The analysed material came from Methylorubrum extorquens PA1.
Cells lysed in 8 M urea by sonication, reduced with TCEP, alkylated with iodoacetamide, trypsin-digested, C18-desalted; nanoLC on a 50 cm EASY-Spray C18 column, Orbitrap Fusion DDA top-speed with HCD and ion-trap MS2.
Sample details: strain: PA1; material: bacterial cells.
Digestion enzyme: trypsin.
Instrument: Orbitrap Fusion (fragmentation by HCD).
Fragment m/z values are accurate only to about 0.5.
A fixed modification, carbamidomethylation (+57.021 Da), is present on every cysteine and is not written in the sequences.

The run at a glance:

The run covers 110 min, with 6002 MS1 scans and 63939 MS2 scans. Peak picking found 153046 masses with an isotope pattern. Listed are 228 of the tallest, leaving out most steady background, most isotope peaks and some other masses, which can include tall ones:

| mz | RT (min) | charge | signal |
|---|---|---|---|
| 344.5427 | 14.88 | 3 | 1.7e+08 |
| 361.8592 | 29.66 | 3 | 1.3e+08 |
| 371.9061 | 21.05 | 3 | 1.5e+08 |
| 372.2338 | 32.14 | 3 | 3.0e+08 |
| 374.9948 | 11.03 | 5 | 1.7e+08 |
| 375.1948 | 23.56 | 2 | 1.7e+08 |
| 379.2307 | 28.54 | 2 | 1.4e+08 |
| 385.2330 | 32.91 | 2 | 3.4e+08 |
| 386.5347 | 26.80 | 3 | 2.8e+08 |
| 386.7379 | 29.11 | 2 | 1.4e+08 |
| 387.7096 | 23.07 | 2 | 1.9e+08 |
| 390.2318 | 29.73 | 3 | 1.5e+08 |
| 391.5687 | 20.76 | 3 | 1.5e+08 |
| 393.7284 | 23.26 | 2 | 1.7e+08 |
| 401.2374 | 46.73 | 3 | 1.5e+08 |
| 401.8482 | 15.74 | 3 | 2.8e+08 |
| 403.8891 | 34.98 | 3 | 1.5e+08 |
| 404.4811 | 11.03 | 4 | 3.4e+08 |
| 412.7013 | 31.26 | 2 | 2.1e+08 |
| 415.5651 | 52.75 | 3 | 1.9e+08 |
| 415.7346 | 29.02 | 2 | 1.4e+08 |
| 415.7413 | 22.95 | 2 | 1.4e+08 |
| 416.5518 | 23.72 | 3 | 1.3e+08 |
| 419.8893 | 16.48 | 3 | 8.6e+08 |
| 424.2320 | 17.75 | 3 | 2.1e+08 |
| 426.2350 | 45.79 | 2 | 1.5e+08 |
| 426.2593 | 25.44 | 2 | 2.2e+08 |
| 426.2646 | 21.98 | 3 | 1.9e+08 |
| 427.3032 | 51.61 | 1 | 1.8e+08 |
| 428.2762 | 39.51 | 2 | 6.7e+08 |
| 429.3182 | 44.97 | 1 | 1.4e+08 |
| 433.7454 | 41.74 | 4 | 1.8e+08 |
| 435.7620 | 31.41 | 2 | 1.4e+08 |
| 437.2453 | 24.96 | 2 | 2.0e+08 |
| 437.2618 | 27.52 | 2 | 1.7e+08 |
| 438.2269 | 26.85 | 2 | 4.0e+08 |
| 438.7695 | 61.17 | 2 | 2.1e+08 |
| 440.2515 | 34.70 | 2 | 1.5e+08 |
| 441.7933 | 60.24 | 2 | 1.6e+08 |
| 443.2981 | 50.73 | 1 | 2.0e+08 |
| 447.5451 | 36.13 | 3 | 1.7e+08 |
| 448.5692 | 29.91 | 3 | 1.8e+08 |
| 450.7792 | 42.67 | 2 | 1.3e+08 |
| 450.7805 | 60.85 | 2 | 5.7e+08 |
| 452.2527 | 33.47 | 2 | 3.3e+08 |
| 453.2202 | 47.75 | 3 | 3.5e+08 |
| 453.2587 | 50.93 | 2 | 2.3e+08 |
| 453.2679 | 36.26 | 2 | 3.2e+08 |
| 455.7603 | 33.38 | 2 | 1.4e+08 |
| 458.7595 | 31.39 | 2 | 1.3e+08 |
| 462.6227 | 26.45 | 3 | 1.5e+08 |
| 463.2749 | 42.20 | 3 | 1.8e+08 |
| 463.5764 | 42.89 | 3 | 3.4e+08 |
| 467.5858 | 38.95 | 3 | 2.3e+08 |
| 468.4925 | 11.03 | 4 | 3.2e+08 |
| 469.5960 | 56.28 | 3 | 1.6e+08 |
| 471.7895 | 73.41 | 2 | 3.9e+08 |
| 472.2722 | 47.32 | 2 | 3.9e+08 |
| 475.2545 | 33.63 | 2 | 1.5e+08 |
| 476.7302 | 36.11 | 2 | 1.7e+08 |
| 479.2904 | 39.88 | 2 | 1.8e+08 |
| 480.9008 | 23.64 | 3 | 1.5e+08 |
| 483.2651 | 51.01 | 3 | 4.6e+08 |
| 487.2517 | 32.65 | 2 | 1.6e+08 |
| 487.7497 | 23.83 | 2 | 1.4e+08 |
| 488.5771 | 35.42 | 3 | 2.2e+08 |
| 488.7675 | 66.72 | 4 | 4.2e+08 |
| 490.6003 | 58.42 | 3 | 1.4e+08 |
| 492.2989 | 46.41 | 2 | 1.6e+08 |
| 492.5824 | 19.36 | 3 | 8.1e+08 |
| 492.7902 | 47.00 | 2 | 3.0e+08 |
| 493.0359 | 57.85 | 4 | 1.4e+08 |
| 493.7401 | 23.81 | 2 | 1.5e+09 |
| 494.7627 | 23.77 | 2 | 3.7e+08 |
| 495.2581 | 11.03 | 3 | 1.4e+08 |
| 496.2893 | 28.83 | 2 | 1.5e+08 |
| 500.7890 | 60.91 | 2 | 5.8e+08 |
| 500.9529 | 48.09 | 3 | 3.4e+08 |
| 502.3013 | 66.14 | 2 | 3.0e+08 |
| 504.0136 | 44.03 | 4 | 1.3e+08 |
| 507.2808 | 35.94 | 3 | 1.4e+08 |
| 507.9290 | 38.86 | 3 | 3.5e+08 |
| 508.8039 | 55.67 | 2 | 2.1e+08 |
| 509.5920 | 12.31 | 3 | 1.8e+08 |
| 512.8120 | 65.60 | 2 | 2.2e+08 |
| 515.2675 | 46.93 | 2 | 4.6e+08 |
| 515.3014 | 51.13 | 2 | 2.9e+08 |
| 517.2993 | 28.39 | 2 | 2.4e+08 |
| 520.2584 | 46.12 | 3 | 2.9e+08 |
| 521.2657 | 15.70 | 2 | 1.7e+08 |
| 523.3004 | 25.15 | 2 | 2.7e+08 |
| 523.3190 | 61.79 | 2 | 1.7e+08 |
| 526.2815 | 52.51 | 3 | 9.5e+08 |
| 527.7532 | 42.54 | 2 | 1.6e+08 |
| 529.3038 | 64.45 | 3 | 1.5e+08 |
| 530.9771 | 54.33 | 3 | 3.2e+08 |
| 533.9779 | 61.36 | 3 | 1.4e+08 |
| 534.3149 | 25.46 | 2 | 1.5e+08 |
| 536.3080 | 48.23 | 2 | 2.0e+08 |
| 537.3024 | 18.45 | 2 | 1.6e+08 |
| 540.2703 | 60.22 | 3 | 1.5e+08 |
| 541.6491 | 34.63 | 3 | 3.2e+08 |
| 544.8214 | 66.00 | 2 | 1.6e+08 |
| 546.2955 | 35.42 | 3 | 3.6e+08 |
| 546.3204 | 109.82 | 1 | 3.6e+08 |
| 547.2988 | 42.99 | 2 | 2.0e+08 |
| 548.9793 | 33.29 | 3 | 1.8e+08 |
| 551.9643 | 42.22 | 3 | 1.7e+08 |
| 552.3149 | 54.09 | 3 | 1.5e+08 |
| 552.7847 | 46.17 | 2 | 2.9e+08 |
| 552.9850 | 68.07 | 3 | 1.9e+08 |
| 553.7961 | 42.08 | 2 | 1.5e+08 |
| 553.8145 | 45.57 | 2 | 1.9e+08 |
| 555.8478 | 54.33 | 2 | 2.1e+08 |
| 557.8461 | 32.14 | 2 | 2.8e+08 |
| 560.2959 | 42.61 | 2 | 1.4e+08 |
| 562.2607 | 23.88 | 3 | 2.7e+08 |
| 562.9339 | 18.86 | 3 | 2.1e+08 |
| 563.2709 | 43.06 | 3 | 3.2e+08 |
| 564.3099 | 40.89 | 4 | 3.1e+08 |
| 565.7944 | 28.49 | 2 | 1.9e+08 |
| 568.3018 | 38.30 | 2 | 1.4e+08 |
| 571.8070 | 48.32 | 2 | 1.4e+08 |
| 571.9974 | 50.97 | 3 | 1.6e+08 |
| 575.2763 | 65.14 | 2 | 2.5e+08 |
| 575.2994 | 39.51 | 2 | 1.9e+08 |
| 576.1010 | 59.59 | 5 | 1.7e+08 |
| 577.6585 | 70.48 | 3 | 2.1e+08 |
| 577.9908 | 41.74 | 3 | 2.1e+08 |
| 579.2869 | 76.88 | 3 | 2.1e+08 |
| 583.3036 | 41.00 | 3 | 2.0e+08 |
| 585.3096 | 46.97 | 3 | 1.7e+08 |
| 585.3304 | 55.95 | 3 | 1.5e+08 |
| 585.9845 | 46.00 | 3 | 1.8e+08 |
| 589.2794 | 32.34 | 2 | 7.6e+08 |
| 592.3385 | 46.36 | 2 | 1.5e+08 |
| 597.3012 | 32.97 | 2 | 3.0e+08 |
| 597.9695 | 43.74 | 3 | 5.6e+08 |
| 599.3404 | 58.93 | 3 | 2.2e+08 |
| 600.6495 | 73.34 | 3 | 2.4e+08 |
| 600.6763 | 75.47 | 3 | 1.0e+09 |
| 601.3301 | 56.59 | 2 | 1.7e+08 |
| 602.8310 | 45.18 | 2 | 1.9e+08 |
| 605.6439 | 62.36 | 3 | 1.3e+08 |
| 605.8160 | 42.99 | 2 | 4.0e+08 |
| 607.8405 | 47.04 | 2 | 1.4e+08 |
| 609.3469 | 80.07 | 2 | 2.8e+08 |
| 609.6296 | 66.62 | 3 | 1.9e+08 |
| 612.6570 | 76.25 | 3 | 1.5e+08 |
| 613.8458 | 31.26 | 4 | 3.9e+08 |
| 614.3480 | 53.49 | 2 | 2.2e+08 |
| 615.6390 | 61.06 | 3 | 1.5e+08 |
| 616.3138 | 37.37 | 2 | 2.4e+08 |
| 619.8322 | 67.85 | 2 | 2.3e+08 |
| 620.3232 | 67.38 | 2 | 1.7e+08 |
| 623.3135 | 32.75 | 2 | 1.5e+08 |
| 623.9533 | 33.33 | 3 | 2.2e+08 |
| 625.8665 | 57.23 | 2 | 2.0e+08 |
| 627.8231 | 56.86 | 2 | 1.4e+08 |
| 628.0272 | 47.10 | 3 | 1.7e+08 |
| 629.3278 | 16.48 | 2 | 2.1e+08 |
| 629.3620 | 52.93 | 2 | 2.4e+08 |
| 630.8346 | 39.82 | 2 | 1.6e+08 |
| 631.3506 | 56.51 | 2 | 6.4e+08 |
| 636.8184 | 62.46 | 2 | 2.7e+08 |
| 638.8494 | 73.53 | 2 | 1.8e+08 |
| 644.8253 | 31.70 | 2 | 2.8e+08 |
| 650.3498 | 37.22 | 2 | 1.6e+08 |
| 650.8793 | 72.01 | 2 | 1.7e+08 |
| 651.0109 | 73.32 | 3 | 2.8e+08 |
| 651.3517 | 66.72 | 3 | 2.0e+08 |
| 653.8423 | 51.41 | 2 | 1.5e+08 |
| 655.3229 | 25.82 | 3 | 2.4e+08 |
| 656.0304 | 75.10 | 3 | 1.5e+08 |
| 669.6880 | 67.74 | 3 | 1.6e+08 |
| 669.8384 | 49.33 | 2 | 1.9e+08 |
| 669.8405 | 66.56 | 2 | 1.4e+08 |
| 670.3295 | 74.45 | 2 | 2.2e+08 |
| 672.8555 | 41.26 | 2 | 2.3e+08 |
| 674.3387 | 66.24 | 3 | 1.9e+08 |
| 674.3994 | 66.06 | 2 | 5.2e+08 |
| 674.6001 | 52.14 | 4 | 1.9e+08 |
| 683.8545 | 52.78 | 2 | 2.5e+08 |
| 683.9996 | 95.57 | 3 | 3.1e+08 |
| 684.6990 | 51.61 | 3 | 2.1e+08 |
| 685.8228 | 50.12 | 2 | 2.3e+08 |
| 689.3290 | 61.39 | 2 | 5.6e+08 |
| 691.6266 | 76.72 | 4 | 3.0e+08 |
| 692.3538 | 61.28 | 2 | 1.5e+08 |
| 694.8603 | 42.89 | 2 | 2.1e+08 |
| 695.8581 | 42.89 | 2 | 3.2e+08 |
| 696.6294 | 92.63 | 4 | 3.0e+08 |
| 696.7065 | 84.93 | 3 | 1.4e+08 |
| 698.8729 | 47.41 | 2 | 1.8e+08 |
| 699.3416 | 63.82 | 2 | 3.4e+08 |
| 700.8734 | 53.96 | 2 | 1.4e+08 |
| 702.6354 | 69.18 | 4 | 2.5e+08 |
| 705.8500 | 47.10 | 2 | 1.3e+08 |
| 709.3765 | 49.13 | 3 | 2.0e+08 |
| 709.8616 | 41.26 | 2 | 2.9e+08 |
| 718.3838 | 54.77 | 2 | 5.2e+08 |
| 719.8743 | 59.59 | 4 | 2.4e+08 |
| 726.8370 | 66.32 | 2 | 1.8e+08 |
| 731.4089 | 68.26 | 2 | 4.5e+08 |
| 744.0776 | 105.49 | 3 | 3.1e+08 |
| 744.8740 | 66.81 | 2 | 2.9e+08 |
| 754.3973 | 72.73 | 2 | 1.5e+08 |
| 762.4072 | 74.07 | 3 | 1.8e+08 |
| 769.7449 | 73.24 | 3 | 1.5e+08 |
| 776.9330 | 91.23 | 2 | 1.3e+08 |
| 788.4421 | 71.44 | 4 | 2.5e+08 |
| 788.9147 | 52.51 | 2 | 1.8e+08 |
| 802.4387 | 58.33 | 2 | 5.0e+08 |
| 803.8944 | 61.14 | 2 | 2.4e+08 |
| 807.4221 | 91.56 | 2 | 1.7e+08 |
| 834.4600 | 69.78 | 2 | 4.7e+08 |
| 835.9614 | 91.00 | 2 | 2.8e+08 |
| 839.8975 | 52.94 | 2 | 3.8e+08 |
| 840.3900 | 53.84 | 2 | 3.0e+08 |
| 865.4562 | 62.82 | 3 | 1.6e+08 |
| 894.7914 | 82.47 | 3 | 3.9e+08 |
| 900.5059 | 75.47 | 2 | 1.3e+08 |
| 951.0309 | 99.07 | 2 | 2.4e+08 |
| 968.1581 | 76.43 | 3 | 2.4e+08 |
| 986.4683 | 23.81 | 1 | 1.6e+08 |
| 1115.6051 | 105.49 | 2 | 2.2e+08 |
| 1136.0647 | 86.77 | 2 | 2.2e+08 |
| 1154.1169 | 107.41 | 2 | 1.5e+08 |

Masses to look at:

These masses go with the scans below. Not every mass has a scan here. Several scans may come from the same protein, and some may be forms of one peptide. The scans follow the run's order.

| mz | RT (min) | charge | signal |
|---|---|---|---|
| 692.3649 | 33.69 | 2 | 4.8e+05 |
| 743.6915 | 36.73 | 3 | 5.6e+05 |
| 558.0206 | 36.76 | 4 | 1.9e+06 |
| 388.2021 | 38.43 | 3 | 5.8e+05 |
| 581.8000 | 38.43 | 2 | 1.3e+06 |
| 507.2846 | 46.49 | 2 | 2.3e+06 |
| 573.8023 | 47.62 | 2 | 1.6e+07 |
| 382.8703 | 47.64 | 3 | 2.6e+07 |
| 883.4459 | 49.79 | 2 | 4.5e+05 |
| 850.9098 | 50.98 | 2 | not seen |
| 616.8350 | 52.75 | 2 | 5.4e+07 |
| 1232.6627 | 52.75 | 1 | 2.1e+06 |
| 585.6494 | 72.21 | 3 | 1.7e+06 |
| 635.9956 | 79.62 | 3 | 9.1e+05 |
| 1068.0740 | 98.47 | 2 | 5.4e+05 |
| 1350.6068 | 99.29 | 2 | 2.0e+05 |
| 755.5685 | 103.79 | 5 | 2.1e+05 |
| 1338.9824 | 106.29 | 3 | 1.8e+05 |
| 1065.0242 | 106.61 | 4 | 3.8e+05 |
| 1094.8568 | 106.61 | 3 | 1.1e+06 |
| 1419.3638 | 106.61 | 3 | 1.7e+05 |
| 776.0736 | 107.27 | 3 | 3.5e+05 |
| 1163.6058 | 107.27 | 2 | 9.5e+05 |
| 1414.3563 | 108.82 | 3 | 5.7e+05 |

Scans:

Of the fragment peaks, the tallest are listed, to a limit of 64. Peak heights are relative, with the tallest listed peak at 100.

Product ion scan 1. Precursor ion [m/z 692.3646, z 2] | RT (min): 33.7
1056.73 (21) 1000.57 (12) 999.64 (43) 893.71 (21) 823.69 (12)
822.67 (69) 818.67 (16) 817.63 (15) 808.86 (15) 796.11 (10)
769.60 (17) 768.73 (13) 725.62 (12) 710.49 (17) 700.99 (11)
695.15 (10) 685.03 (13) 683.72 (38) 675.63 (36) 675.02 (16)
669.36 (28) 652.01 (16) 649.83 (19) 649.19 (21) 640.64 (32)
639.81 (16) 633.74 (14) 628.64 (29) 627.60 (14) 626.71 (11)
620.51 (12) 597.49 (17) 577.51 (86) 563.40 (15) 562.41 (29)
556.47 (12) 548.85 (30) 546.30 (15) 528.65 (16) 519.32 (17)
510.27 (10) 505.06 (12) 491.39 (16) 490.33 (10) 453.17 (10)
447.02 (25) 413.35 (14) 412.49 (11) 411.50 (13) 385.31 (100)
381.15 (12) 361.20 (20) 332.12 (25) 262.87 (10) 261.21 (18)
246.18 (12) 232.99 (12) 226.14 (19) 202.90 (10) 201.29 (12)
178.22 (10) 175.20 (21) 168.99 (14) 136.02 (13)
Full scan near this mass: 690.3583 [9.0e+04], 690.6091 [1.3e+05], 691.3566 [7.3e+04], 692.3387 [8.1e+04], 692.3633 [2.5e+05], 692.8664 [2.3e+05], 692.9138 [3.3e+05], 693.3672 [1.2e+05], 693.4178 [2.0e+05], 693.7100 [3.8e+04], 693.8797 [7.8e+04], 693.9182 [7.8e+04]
Peptide candidates: {"ETPYAPKPDPIR": "99%"}
Source protein: Palmitoyl-protein thioesterase ABHD10, mitochondrial (BK022_09840, A0A1S1P821, Methylorubrum extorquens)
Interpreted peaks:
175.20 → y1
385.31 → y3
597.49 → y5
725.62 → y6
822.67 → y7
893.71 → y8
1056.73 → y9
577.51 → y10++
491.39 → b4
562.41 → b5
999.64 → b9
548.85 → b10++
769.60 → b7-H2O
683.72 → p-H2O++
563.40 → b5 isotope
823.69 → y7 isotope
1000.57 → b9 isotope

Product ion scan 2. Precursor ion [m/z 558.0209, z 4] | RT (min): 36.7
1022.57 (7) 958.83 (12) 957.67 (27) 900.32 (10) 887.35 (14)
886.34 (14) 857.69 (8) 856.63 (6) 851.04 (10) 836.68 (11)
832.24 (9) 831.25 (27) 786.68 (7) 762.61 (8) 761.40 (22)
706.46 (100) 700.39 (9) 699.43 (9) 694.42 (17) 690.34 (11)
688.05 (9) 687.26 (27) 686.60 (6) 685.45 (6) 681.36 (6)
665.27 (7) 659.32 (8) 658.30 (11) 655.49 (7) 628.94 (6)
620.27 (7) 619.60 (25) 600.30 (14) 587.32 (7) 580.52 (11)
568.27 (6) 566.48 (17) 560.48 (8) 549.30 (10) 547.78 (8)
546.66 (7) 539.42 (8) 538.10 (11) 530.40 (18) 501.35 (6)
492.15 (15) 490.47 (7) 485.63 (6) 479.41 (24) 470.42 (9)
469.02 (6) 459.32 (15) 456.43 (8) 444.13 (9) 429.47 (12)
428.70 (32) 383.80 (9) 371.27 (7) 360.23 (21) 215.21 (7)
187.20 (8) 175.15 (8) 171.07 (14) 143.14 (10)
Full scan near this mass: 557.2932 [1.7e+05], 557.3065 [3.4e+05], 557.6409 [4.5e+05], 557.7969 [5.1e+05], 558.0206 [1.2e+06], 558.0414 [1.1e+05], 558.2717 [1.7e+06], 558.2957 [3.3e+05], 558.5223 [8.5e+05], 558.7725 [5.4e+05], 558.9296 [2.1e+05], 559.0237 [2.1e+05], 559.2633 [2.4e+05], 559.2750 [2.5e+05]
Peptide candidates: {"LGGFGHGTTYSGHPVACAVANR": "99%"}
Source protein: Aminotransferase class III-fold pyridoxal phosphate-dependent enzyme (KEC54_16230, A0AAX3W9N1, Methylorubrum extorquens)
Interpreted peaks:
175.15 → y1
360.23 → y3
459.32 → y4
530.40 → y5
690.34 → y6
761.40 → y7
957.67 → y9
479.41 → y9++
547.78 → y10++
831.25 → y16++
600.30 → y17+++
687.26 → y20+++
706.46 → y21+++
171.07 → b2
568.27 → b12++
685.45 → b14++
143.14 → a2
699.43 → a8
958.83 → y9 isotope

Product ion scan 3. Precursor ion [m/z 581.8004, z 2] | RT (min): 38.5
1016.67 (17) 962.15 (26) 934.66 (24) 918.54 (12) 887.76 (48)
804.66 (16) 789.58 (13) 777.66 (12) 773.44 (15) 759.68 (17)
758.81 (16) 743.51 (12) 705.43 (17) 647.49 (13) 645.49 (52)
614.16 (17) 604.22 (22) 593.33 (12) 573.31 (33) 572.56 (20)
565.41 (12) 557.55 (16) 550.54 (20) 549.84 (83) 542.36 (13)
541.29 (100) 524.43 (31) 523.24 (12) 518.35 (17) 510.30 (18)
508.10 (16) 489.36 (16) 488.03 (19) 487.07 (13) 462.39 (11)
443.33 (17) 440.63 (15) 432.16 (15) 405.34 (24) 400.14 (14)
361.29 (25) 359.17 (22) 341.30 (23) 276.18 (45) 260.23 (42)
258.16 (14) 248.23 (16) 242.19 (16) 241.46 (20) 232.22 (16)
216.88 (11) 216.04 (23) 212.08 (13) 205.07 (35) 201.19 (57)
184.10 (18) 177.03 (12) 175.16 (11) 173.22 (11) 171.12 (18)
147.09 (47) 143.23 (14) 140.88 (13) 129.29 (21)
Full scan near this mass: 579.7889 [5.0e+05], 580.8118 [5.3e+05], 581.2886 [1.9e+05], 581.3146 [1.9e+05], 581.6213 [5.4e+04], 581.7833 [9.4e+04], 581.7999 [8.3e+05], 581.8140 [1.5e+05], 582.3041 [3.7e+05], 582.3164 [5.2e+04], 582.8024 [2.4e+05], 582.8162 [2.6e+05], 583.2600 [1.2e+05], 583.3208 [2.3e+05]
Peptide candidates: {"M(ox)GAEIFHTLK": "99%"}
Source protein: Enolase (eno, A9W6G9, Methylorubrum extorquens)
Interpreted peaks:
147.09 → y1
260.23 → y2
361.29 → y3
645.49 → y5
887.76 → y7
205.07 → b2
276.18 → b3
405.34 → b4
518.35 → b5
1016.67 → b9
242.19 → y2-H2O
258.16 → b3-H2O
177.03 → a2
248.23 → a3

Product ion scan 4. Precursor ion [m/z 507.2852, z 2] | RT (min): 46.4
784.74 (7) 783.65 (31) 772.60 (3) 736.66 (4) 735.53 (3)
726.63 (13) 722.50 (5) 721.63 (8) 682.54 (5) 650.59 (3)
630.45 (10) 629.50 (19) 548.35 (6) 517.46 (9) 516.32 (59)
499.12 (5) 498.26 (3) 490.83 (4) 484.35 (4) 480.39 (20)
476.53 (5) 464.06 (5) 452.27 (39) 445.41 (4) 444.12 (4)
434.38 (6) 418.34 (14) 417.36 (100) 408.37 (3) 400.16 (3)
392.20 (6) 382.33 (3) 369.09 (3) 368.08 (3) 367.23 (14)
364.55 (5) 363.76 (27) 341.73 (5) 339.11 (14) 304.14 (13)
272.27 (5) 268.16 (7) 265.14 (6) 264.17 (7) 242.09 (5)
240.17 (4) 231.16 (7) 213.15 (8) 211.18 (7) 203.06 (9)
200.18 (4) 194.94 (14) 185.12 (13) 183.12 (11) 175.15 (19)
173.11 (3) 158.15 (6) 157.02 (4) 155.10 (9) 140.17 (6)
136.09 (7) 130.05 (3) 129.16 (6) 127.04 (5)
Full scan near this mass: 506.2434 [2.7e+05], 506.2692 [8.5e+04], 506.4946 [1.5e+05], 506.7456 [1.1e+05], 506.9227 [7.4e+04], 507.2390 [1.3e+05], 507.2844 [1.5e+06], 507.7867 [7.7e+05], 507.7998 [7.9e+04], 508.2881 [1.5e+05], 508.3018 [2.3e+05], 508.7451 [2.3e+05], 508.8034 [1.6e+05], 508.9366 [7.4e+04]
Peptide candidates: {"ETGPLVLER": "99%"}
Source protein: Aminotransferase class III-fold pyridoxal phosphate-dependent enzyme (KEC54_16230, A0AAX3W9N1, Methylorubrum extorquens)
Interpreted peaks:
175.15 → y1
304.14 → y2
417.36 → y3
516.32 → y4
629.50 → y5
726.63 → y6
363.76 → y6++
783.65 → y7
231.16 → b2
158.15 → y1-NH3
213.15 → b2-H2O
367.23 → b4-H2O
480.39 → b5-H2O
203.06 → a2
368.08 → b4-H2O isotope
418.34 → y3 isotope
517.46 → y4 isotope
630.45 → y5 isotope
784.74 → y7 isotope

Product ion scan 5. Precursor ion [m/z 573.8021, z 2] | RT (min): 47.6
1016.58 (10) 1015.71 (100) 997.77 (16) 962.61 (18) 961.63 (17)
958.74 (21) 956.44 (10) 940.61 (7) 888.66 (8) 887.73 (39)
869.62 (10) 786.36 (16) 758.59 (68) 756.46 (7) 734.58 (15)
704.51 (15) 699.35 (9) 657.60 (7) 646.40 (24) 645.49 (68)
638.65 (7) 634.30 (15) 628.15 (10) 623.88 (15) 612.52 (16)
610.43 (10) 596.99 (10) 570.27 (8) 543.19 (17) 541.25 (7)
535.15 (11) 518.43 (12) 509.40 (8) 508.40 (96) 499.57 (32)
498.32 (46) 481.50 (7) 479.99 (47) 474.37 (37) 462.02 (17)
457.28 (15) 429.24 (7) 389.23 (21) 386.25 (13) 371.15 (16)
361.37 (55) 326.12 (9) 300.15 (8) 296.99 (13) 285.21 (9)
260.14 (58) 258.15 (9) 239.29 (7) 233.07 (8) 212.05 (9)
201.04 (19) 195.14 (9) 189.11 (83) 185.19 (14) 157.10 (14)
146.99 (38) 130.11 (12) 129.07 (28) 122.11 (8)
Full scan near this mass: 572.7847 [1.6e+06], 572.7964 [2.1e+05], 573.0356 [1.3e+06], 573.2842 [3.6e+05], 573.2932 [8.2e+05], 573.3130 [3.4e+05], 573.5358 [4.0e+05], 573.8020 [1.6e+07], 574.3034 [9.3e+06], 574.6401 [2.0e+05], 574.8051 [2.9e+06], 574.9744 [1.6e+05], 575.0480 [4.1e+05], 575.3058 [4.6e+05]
Relative to scan 3, this peptide measures about 16.00 Da lighter. Recurring here: that scan's y1, y3, y5 and y7. Shifted by that mass: scan 3's b2 to 189.11, b4 to 389.23.
Peptide candidates: {"MGAEIFHTLK": "99%"}
Source protein: Enolase (eno, A9W6G9, Methylorubrum extorquens)
Interpreted peaks:
146.99 → y1
361.37 → y3
498.32 → y4
645.49 → y5
758.59 → y6
887.73 → y7
958.74 → y8
479.99 → y8++
1015.71 → y9
508.40 → y9++
189.11 → b2
389.23 → b4
786.36 → b7
481.50 → y4-NH3
940.61 → y8-H2O
371.15 → b4-H2O
260.14 → b3 or y2
869.62 → y7-H2O or b8-H2O
646.40 → y5 isotope
888.66 → y7 isotope
1016.58 → y9 isotope

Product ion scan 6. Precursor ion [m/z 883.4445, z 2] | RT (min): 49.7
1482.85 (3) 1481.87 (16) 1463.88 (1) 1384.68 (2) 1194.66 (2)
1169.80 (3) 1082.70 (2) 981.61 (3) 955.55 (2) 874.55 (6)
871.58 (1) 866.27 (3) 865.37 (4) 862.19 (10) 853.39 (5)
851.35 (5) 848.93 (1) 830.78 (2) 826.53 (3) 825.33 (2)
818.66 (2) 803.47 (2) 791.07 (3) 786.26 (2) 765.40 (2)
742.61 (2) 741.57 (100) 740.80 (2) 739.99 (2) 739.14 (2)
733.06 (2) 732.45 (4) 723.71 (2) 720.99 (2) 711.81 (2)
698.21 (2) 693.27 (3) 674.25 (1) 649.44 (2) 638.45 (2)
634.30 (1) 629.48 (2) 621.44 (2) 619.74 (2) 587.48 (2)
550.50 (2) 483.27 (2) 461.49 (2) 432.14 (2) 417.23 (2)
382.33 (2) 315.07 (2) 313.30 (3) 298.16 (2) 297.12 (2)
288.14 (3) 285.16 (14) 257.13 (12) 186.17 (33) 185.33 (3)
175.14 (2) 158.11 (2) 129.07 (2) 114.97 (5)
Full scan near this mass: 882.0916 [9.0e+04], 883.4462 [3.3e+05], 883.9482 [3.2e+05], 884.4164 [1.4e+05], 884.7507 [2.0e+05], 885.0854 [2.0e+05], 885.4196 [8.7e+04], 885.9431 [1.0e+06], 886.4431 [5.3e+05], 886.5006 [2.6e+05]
Peptide candidates: {"(carb)-AAVPSGASTGAHEAVELR": "90%"}
Source protein: Enolase (eno, A9W6G9, Methylorubrum extorquens)
Interpreted peaks:
175.14 → y1
288.14 → y2
417.23 → y3
587.48 → y5
853.39 → y7
981.61 → y9
1082.70 → y10
649.44 → y13++
1384.68 → y14
1481.87 → y15
741.57 → y15++
791.07 → y16++
826.53 → y17++
114.97 → b1
186.17 → b2
285.16 → b3
732.45 → y15-H2O++
257.13 → a3
874.55 → p-H2O++
1482.85 → y15 isotope

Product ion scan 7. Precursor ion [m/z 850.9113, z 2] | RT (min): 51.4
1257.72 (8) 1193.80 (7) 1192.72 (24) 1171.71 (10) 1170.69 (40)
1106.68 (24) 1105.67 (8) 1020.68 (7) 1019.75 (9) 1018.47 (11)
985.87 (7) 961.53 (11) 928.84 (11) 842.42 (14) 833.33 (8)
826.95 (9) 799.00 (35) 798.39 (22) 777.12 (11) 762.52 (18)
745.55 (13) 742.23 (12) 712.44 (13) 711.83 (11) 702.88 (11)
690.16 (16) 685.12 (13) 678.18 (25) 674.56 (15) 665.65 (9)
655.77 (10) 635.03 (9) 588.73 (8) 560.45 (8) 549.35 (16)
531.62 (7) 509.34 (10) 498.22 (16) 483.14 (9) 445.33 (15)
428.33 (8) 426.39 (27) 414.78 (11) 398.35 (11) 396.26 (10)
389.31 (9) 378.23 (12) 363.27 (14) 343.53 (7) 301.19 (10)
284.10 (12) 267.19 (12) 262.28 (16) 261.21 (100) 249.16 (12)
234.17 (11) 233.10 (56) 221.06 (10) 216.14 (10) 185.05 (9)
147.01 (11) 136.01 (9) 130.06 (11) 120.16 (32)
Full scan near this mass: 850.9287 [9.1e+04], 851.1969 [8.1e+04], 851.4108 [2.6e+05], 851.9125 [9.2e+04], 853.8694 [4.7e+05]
Peptide candidates: {"IFFTSSGSEANDAQVK": "99%"}
Source protein: Aminotransferase class III-fold pyridoxal phosphate-dependent enzyme (KEC54_16230, A0AAX3W9N1, Methylorubrum extorquens)
Interpreted peaks:
147.01 → y1
445.33 → y4
560.45 → y5
674.56 → y6
745.55 → y7
961.53 → y9
1018.47 → y10
1105.67 → y11
1192.72 → y12
261.21 → b2
509.34 → b4
428.33 → y4-NH3
665.65 → b6-H2O
233.10 → a2
712.44 → a7
120.16 → imm. F
1193.80 → y12 isotope

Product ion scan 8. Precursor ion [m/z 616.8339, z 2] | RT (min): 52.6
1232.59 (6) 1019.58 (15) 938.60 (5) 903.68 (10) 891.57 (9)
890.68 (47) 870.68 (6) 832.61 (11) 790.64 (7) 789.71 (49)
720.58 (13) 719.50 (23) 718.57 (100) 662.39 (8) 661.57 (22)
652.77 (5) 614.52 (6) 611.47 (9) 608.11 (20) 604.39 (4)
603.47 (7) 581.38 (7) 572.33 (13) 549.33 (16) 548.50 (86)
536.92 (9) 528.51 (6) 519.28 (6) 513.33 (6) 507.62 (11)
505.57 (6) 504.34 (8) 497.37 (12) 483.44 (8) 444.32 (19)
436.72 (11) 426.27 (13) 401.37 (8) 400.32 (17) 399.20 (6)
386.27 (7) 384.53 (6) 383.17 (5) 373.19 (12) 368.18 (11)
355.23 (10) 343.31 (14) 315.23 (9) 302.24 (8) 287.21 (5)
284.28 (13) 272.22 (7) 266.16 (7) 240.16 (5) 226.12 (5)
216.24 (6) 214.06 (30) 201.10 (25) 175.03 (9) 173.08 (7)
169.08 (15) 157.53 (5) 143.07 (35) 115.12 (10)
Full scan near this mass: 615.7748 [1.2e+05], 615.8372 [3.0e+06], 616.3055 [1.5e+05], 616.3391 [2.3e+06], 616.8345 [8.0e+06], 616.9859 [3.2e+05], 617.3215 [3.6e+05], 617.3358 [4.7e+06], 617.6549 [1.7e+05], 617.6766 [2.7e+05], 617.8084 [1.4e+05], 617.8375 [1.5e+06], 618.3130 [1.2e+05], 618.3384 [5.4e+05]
Peptide candidates: {"AAAETAGLPLYR": "99%"}
Source protein: Enolase (eno, A9W6G9, Methylorubrum extorquens)
Interpreted peaks:
548.50 → y4
661.57 → y5
718.57 → y6
789.71 → y7
890.68 → y8
1019.58 → y9
581.38 → y11++
143.07 → b2
343.31 → b4
444.32 → b5
572.33 → b7
536.92 → y10-H2O++
426.27 → b5-H2O
497.37 → b6-H2O
115.12 → a2
315.23 → a4
608.11 → p-H2O++
549.33 → y4 isotope
662.39 → y5 isotope
719.50 → y6 isotope
790.64 → y7 isotope
891.57 → y8 isotope

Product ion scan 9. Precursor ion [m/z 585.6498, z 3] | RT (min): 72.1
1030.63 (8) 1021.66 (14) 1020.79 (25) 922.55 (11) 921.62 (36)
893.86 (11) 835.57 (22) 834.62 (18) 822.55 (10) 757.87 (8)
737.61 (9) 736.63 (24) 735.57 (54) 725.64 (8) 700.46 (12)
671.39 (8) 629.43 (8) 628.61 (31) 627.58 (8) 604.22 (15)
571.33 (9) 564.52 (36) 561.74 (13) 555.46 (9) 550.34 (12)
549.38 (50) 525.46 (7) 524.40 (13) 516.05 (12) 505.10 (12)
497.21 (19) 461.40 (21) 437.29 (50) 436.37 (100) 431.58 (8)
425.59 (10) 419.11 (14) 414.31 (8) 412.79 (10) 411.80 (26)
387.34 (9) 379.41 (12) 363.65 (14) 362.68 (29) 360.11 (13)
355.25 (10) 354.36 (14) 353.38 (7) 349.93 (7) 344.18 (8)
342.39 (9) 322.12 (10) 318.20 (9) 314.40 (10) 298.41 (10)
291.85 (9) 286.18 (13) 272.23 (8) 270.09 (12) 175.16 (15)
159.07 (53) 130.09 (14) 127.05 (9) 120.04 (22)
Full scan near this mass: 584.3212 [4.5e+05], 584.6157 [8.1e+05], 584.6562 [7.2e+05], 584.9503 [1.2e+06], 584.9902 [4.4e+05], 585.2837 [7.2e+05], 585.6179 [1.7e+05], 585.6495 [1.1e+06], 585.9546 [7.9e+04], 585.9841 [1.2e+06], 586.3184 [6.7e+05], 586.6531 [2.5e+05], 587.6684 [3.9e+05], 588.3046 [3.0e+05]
Peptide candidates: {"VREGEGPPVVWLGGFR": "99%"}
Source protein: Palmitoyl-protein thioesterase ABHD10, mitochondrial (BK022_09840, A0A1S1P821, Methylorubrum extorquens)
Interpreted peaks:
175.16 → y1
379.41 → y3
436.37 → y4
549.38 → y5
735.57 → y6
834.62 → y7
1030.63 → y9
516.05 → y9++
564.52 → y10++
571.33 → b5
286.18 → b5++
628.61 → b6
725.64 → b7
822.55 → b8
411.80 → b8++
921.62 → b9
461.40 → b9++
1020.79 → b10
604.22 → b11++
120.04 → imm. F
159.07 → imm. W
550.34 → y5 isotope
629.43 → b6 isotope
736.63 → y6 isotope
922.55 → b9 isotope
1021.66 → b10 isotope

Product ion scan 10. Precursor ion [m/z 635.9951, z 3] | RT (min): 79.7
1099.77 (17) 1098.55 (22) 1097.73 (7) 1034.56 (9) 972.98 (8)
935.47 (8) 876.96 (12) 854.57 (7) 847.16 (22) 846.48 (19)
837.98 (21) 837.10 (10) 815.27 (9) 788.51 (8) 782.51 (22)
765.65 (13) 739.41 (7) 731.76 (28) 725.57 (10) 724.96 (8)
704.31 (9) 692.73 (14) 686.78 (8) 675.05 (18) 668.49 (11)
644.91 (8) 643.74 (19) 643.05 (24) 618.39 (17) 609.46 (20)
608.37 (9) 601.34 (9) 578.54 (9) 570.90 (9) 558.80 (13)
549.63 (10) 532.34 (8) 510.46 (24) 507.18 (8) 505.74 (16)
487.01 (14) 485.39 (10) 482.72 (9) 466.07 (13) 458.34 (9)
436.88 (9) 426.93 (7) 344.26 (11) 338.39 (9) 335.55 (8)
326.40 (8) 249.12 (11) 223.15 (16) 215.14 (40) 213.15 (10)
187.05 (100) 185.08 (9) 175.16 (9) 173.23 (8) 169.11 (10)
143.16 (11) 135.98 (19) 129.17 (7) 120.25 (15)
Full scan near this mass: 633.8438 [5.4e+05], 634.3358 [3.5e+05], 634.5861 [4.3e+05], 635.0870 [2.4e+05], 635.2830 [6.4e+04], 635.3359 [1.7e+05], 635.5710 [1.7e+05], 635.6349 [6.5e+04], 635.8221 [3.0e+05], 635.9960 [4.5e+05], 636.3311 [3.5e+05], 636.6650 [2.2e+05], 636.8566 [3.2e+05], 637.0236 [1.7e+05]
Peptide candidates: {"DVETLIHPYTNLSTFR": "99%"}
Source protein: Aminotransferase class III-fold pyridoxal phosphate-dependent enzyme (KEC54_16230, A0AAX3W9N1, Methylorubrum extorquens)
Interpreted peaks:
175.16 → y1
510.46 → y4
1098.55 → y9
618.39 → y10++
675.05 → y11++
731.76 → y12++
846.48 → y14++
215.14 → b2
344.26 → b3
187.05 → a2
120.25 → imm. F
135.98 → imm. Y

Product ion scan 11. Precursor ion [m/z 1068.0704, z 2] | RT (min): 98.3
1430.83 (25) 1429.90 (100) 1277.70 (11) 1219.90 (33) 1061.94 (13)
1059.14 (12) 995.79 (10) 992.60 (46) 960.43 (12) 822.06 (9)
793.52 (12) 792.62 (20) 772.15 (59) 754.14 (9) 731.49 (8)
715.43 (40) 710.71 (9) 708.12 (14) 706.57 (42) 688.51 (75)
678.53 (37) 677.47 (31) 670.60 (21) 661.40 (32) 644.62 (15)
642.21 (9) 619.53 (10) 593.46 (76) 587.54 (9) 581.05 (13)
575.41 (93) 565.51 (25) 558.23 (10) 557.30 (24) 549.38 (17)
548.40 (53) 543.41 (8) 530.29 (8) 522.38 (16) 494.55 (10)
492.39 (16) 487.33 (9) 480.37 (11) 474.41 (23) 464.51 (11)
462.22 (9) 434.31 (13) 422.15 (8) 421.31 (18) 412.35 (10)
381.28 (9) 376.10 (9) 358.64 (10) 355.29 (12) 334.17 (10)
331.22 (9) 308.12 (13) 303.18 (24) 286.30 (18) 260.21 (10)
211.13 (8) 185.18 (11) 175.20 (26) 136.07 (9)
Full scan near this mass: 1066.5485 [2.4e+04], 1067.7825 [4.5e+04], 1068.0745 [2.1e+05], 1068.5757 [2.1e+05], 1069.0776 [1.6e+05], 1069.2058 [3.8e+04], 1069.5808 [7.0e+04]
Peptide candidates: {"ALTSGYLPLGGISIDEPLYR": "99%"}
Source protein: Aminotransferase class III-fold pyridoxal phosphate-dependent enzyme (KEC54_16230, A0AAX3W9N1, Methylorubrum extorquens)
Interpreted peaks:
175.20 → y1
548.40 → y4
677.47 → y5
792.62 → y6
992.60 → y8
1219.90 → y11
1429.90 → y13
715.43 → y13++
772.15 → y14++
185.18 → b2
286.30 → b3
593.46 → b6
706.57 → b7
434.31 → y3-NH3
355.29 → b4-H2O
412.35 → b5-H2O
575.41 → b6-H2O
688.51 → b7-H2O
565.51 → a6
678.53 → a7
1059.14 → p-H2O++
136.07 → imm. Y
549.38 → y4 isotope
793.52 → y6 isotope
1430.83 → y13 isotope

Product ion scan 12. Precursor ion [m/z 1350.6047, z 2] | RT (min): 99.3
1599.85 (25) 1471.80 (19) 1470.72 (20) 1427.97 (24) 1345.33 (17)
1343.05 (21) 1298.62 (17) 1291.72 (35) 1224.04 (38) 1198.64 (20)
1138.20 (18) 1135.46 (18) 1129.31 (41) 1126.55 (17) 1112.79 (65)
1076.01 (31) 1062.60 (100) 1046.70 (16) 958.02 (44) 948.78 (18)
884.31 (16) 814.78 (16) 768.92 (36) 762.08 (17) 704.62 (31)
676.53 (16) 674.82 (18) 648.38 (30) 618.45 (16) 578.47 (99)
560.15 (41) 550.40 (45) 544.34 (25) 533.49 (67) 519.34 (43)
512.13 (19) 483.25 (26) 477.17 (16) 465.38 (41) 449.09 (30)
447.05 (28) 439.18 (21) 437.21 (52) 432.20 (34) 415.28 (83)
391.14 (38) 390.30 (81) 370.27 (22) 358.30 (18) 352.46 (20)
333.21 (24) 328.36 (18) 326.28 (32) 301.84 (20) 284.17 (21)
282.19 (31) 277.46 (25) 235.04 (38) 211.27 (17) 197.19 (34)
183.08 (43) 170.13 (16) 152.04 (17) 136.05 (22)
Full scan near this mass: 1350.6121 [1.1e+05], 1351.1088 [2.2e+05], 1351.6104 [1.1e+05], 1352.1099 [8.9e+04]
Peptide candidates: {"LTEAYPILSIEDGM(ox)SEDDWEGWK": "90%"}
Source protein: Enolase (eno, A9W6G9, Methylorubrum extorquens)
Interpreted peaks:
333.21 → y2
390.30 → y3
519.34 → y4
1298.62 → y10
1470.72 → y12
1599.85 → y13
415.28 → b4
578.47 → b5
197.19 → b2-H2O
326.28 → b3-H2O
550.40 → a5
136.05 → imm. Y
1471.80 → y12 isotope

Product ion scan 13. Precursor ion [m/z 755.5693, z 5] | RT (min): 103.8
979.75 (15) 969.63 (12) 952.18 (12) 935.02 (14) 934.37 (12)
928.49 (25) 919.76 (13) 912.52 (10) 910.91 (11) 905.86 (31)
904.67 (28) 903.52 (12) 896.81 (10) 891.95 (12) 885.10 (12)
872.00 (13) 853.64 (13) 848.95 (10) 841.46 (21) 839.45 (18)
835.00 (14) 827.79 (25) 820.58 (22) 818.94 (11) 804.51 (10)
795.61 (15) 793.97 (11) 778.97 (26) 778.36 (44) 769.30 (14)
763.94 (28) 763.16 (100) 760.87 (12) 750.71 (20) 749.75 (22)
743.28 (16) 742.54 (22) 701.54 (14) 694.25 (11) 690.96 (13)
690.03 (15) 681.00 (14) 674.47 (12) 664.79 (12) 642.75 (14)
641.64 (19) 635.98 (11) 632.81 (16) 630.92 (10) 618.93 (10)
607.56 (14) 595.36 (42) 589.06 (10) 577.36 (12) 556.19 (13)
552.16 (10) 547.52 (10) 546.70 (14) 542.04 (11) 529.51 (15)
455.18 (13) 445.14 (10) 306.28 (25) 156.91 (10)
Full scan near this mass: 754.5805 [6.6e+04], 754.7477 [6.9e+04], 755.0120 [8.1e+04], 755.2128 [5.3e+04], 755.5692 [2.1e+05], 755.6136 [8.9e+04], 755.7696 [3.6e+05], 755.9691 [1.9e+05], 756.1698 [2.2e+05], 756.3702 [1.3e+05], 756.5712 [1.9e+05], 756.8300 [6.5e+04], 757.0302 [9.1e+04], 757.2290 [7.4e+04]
Peptide candidates: {"WFMQPQHMNPADAVEALGLLGADQALGHHWGTFK": "70%"}
Source protein: MBL fold metallo-hydrolase (KEC54_03550, A0AAX3WGL1, Methylorubrum extorquens), if the peptide is right
Interpreted peaks:
912.52 → y7
969.63 → y8
763.16 → y14++
904.67 → y17++
742.54 → b12++
891.95 → b15++

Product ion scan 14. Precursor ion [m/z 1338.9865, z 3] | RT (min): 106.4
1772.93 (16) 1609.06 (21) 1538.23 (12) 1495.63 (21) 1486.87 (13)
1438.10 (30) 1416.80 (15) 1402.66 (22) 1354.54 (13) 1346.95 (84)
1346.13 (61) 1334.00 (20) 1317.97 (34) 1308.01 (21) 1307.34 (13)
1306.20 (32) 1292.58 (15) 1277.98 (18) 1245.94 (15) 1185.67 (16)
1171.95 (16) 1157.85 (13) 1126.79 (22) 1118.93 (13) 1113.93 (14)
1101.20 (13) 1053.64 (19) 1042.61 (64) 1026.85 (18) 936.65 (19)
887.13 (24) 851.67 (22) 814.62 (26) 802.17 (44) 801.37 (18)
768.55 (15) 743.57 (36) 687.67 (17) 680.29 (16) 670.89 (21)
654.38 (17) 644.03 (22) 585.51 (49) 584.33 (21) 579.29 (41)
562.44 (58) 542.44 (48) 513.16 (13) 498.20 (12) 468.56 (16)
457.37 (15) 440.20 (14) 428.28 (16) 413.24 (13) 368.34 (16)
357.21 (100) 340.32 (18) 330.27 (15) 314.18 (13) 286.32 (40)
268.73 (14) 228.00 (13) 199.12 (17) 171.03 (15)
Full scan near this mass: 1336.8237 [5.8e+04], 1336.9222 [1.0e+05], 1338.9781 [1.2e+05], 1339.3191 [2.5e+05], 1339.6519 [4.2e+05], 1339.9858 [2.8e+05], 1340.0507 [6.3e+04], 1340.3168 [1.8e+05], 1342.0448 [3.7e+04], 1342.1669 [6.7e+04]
Peptide candidates: {"AVDAVQSEILDAIGGM(ox)DAEDQVAVDEAMIALDGTPNKAR": "90%"}
Source protein: Enolase (eno, A9W6G9, Methylorubrum extorquens)
Interpreted peaks:
585.51 → y5
743.57 → y7
1042.61 → y10
644.03 → y12++
1486.87 → y14
801.37 → y15++
1157.85 → y22++
1402.66 → y27++
1438.10 → y28++
1495.63 → y29++
171.03 → b2
286.32 → b3
357.21 → b4
584.33 → b6
457.37 → b9++
1772.93 → b18
654.38 → b7-NH3
428.28 → a5

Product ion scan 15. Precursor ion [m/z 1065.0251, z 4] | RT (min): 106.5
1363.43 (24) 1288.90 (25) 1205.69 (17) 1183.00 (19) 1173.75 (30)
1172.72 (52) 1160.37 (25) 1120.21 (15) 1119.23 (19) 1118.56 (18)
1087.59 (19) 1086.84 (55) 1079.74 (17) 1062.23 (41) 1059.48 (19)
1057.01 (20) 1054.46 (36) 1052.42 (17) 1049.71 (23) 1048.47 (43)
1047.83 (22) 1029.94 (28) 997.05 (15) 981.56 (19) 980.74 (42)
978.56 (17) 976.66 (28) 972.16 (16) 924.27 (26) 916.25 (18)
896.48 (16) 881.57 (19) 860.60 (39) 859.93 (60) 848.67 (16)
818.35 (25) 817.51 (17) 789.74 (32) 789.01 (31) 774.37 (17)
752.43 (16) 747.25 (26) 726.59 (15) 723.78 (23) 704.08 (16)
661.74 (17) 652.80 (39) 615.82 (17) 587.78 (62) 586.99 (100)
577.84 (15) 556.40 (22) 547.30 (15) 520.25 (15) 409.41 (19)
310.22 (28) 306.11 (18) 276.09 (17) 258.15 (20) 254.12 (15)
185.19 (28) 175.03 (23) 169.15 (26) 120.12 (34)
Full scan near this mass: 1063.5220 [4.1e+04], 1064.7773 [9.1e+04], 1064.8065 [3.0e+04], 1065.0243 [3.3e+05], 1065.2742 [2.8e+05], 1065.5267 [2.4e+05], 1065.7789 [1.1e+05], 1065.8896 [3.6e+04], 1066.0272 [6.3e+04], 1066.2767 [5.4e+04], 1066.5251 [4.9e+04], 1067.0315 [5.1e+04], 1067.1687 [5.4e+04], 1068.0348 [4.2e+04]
Peptide candidates: {"VLPVPM(ox)MNIVNGGAHADNPIDFQEFMVMPVGATSLSDAVR selected as M+1": "30%", "VLPVPMM(ox)NIVNGGAHADNPIDFQEFMVMPVGATSLSDAVR selected as M+1": "25%", "VLPVPMMNIVNGGAHADNPIDFQEFM(ox)VMPVGATSLSDAVR selected as M+1": "15%", "VLPVPMMNIVNGGAHADNPIDFQEFMVM(ox)PVGATSLSDAVR selected as M+1": "10%"}
Source protein: Enolase (eno, A9W6G9, Methylorubrum extorquens), if the peptide is right
Interpreted peaks, assuming the first:
175.03 → y1
547.30 → y5
747.25 → y7
848.67 → y8
976.66 → y10
1172.72 → y12
586.99 → y12++
1205.69 → y22++
310.22 → b3
409.41 → b4
924.27 → b18++
1086.84 → b21++
1160.37 → b22++
1288.90 → b24++
185.19 → a2
120.12 → imm. F
1173.75 → y12 isotope

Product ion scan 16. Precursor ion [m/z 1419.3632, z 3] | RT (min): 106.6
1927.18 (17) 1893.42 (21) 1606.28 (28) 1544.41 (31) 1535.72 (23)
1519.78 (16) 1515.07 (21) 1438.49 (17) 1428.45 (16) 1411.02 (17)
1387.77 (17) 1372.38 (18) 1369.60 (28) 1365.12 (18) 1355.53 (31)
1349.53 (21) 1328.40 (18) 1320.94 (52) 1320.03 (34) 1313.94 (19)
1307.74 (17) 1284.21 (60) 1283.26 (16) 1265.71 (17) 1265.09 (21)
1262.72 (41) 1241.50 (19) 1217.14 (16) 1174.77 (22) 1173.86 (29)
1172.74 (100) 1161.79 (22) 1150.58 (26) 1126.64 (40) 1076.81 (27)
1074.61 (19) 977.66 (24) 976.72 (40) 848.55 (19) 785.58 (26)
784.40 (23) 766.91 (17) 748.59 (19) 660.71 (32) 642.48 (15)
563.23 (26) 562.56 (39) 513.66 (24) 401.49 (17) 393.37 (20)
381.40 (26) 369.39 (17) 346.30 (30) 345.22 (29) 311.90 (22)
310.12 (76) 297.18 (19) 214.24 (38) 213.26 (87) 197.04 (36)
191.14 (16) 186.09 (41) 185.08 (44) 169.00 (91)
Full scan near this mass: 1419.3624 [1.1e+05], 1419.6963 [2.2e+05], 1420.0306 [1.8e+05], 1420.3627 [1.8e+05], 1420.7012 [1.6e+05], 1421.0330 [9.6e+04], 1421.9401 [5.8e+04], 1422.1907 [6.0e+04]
Peptide candidates: {"VLPVPM(ox)MNIVNGGAHADNPIDFQEFMVMPVGATSLSDAVR": "30%", "VLPVPMM(ox)NIVNGGAHADNPIDFQEFMVMPVGATSLSDAVR": "30%", "VLPVPMMNIVNGGAHADNPIDFQEFMVM(ox)PVGATSLSDAVR": "20%", "VLPVPMMNIVNGGAHADNPIDFQEFM(ox)VMPVGATSLSDAVR": "5%"}
Source protein: Enolase (eno, A9W6G9, Methylorubrum extorquens)
Interpreted peaks, assuming the first:
345.22 → y3
660.71 → y6
848.55 → y8
976.72 → y10
1172.74 → y12
1262.72 → y23++
1320.03 → y24++
1355.53 → y25++
213.26 → b2
310.12 → b3
784.40 → b7
642.48 → y6-H2O
185.08 → a2
381.40 → a4
977.66 → y10 isotope
1173.86 → y12 isotope

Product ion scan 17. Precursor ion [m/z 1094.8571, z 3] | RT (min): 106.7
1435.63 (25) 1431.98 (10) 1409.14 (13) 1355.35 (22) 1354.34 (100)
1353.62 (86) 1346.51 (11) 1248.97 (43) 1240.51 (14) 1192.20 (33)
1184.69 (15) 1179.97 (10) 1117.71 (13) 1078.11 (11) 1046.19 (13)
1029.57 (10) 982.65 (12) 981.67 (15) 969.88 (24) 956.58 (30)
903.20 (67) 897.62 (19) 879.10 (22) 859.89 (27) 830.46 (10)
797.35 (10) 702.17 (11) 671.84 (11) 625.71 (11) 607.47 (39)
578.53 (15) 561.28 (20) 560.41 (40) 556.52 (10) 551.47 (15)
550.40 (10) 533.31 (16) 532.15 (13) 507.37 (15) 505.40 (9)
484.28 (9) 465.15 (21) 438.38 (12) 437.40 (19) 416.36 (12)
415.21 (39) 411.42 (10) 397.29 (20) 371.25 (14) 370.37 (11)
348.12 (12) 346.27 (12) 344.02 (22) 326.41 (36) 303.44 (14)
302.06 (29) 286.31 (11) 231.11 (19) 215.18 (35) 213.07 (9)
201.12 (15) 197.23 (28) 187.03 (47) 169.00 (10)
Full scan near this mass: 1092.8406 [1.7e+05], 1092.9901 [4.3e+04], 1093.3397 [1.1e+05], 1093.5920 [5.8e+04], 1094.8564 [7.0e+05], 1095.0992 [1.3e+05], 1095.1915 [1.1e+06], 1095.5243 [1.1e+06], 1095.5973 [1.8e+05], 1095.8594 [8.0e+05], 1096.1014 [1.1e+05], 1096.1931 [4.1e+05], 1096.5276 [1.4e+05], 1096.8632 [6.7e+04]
Peptide candidates: {"LTEAYPILSIEDGMSEDDWEGWKLLTDR": "60%"}
Source protein: Enolase (eno, A9W6G9, Methylorubrum extorquens), if the peptide is right
Interpreted peaks:
1117.71 → y9
969.88 → y16++
1353.62 → y23++
215.18 → b2
344.02 → b3
415.21 → b4
397.29 → b4-H2O
560.41 → b5-H2O
981.67 → b18-H2O++
187.03 → a2
416.36 → b4 isotope

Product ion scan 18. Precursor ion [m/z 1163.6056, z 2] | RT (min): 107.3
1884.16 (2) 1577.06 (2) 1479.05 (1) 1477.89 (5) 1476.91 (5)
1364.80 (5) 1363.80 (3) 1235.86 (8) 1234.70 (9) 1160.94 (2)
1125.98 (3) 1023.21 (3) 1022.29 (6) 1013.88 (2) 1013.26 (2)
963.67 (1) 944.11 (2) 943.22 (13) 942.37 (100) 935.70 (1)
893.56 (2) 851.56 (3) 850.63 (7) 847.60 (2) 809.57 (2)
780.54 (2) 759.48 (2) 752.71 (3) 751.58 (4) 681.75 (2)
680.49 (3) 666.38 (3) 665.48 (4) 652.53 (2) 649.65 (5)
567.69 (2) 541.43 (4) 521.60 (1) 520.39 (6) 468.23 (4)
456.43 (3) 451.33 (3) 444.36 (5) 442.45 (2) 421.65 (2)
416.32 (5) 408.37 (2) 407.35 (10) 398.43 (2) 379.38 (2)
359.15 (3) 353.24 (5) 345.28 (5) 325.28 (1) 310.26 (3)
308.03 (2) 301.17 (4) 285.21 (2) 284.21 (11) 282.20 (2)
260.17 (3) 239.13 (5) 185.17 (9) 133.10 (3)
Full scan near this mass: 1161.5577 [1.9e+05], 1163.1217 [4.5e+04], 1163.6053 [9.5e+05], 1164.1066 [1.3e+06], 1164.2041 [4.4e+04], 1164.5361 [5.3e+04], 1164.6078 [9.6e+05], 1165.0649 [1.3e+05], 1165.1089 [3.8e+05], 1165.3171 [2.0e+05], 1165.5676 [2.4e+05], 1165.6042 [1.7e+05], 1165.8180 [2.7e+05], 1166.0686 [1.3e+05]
Peptide candidates: {"IAVCPPLVIEPDEIDTLFER": "99%"}
Source protein: Aminotransferase class III-fold pyridoxal phosphate-dependent enzyme (KEC54_16230, A0AAX3W9N1, Methylorubrum extorquens)
Interpreted peaks:
451.33 → y3
665.48 → y5
780.54 → y6
893.56 → y7
1234.70 → y10
1363.80 → y11
1476.91 → y12
942.37 → y16++
1022.29 → y17++
185.17 → b2
284.21 → b3
444.36 → b4
541.43 → b5
751.58 → b7
850.63 → b8
963.67 → b9
1013.26 → y17-H2O++
416.32 → a4
935.70 → a9
851.56 → b8 isotope
1235.86 → y10 isotope
1477.89 → y12 isotope

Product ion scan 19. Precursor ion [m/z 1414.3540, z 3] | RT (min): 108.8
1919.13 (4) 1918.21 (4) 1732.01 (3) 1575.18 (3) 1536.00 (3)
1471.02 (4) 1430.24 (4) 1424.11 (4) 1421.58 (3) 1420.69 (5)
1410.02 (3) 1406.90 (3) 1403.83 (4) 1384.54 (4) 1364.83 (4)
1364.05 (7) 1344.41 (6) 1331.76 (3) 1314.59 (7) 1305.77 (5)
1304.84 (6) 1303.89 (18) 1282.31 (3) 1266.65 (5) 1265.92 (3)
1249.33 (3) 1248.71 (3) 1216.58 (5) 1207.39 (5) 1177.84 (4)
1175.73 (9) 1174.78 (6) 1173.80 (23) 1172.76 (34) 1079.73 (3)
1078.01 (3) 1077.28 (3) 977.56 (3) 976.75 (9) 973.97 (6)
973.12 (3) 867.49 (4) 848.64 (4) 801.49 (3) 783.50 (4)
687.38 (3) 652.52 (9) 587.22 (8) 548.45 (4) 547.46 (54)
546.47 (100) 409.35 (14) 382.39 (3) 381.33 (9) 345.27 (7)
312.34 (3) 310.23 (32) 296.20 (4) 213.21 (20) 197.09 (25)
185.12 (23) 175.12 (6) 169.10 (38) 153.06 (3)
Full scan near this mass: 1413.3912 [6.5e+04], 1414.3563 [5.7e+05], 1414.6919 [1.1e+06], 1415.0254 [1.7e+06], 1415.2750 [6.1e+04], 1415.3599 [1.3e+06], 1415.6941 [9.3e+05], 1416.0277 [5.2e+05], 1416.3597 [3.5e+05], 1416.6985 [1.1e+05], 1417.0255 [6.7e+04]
Peptide candidates: {"VLPVPMMNIVN(deam)GGAHADNPIDFQEFMVMPVGATSLSDAVR": "55%", "VLPVPMMN(deam)IVNGGAHADNPIDFQEFMVMPVGATSLSDAVR": "5%", "VLPVPMMNIVNGGAHADN(deam)PIDFQEFMVMPVGATSLSDAVR": "5%"}
Source protein: Enolase (eno, A9W6G9, Methylorubrum extorquens), if the peptide is right
Interpreted peaks, assuming the first:
175.12 → y1
345.27 → y3
848.64 → y8
976.75 → y10
1172.76 → y12
587.22 → y12++
1303.89 → y13
652.52 → y13++
1424.11 → y26++
213.21 → b2
310.23 → b3
409.35 → b4
1266.65 → b12
1216.58 → b23++
1248.71 → b12-H2O
185.12 → a2
381.33 → a4
1173.80 → y12 isotope
1304.84 → y13 isotope

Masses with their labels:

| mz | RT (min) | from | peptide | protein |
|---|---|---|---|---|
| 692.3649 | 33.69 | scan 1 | ETPYAPKPDPIR | Palmitoyl-protein thioesterase ABHD10, mitochondrial (A0A1S1P821) |
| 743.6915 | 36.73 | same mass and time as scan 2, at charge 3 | LGGFGHGTTYSGHPVACAVANR | Aminotransferase class III-fold pyridoxal phosphate-dependent enzyme (A0AAX3W9N1) |
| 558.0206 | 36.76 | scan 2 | LGGFGHGTTYSGHPVACAVANR | Aminotransferase class III-fold pyridoxal phosphate-dependent enzyme (A0AAX3W9N1) |
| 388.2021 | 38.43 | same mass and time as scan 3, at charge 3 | M(ox)GAEIFHTLK | eno |
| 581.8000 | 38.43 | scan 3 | M(ox)GAEIFHTLK | eno |
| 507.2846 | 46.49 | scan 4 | ETGPLVLER | Aminotransferase class III-fold pyridoxal phosphate-dependent enzyme (A0AAX3W9N1) |
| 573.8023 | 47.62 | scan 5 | MGAEIFHTLK | eno |
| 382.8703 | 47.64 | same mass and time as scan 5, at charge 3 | MGAEIFHTLK | eno |
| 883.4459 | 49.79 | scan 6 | (carb)-AAVPSGASTGAHEAVELR | eno |
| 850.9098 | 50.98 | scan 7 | IFFTSSGSEANDAQVK | Aminotransferase class III-fold pyridoxal phosphate-dependent enzyme (A0AAX3W9N1) |
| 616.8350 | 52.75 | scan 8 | AAAETAGLPLYR | eno |
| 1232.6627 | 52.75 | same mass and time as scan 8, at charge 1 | AAAETAGLPLYR | eno |
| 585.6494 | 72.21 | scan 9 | VREGEGPPVVWLGGFR | Palmitoyl-protein thioesterase ABHD10, mitochondrial (A0A1S1P821) |
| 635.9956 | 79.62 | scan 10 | DVETLIHPYTNLSTFR | Aminotransferase class III-fold pyridoxal phosphate-dependent enzyme (A0AAX3W9N1) |
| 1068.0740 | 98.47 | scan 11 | ALTSGYLPLGGISIDEPLYR | Aminotransferase class III-fold pyridoxal phosphate-dependent enzyme (A0AAX3W9N1) |
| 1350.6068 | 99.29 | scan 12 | LTEAYPILSIEDGM(ox)SEDDWEGWK | eno |
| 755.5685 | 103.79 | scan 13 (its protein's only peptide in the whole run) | WFMQPQHMNPADAVEALGLLGADQALGHHWGTFK (uncertain) | MBL fold metallo-hydrolase (A0AAX3WGL1), if the peptide is right (rests on one peptide) |
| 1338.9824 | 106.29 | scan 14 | AVDAVQSEILDAIGGM(ox)DAEDQVAVDEAMIALDGTPNKAR | eno |
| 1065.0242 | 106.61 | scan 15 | VLPVPM(ox)MNIVNGGAHADNPIDFQEFMVMPVGATSLSDAVR selected as M+1 (only a guess) | eno, if the peptide is right |
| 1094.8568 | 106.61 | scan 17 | LTEAYPILSIEDGMSEDDWEGWKLLTDR (uncertain) | eno, if the peptide is right |
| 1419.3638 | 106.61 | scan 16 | VLPVPM(ox)MNIVNGGAHADNPIDFQEFMVMPVGATSLSDAVR (site uncertain) | eno |
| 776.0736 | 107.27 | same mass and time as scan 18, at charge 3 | IAVCPPLVIEPDEIDTLFER | Aminotransferase class III-fold pyridoxal phosphate-dependent enzyme (A0AAX3W9N1) |
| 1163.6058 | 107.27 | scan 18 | IAVCPPLVIEPDEIDTLFER | Aminotransferase class III-fold pyridoxal phosphate-dependent enzyme (A0AAX3W9N1) |
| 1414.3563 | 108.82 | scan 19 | VLPVPMMNIVN(deam)GGAHADNPIDFQEFMVMPVGATSLSDAVR (uncertain) | eno, if the peptide is right |

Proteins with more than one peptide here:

- Scans 1 and 9: 2 peptides of Palmitoyl-protein thioesterase ABHD10, mitochondrial (BK022_09840, A0A1S1P821, Methylorubrum extorquens). These scans cover residues 30-45 and 170-181 of its 261 residues.
- Scans 2, 4, 7, 10, 11 and 18: 6 peptides of Aminotransferase class III-fold pyridoxal phosphate-dependent enzyme (KEC54_16230, A0AAX3W9N1, Methylorubrum extorquens). These scans cover residues 9-33, 109-124, 285-304, 313-334 and 421-440 of its 463 residues.
- Scans 3, 5, 6, 8, 12, 14 and 16: 6 peptides of Enolase (eno, A9W6G9, Methylorubrum extorquens). These scans cover residues 35-52, 67-105, 121-132, 141-190 and 275-297 of its 429 residues. Scans 15, 17 and 19 may belong here too.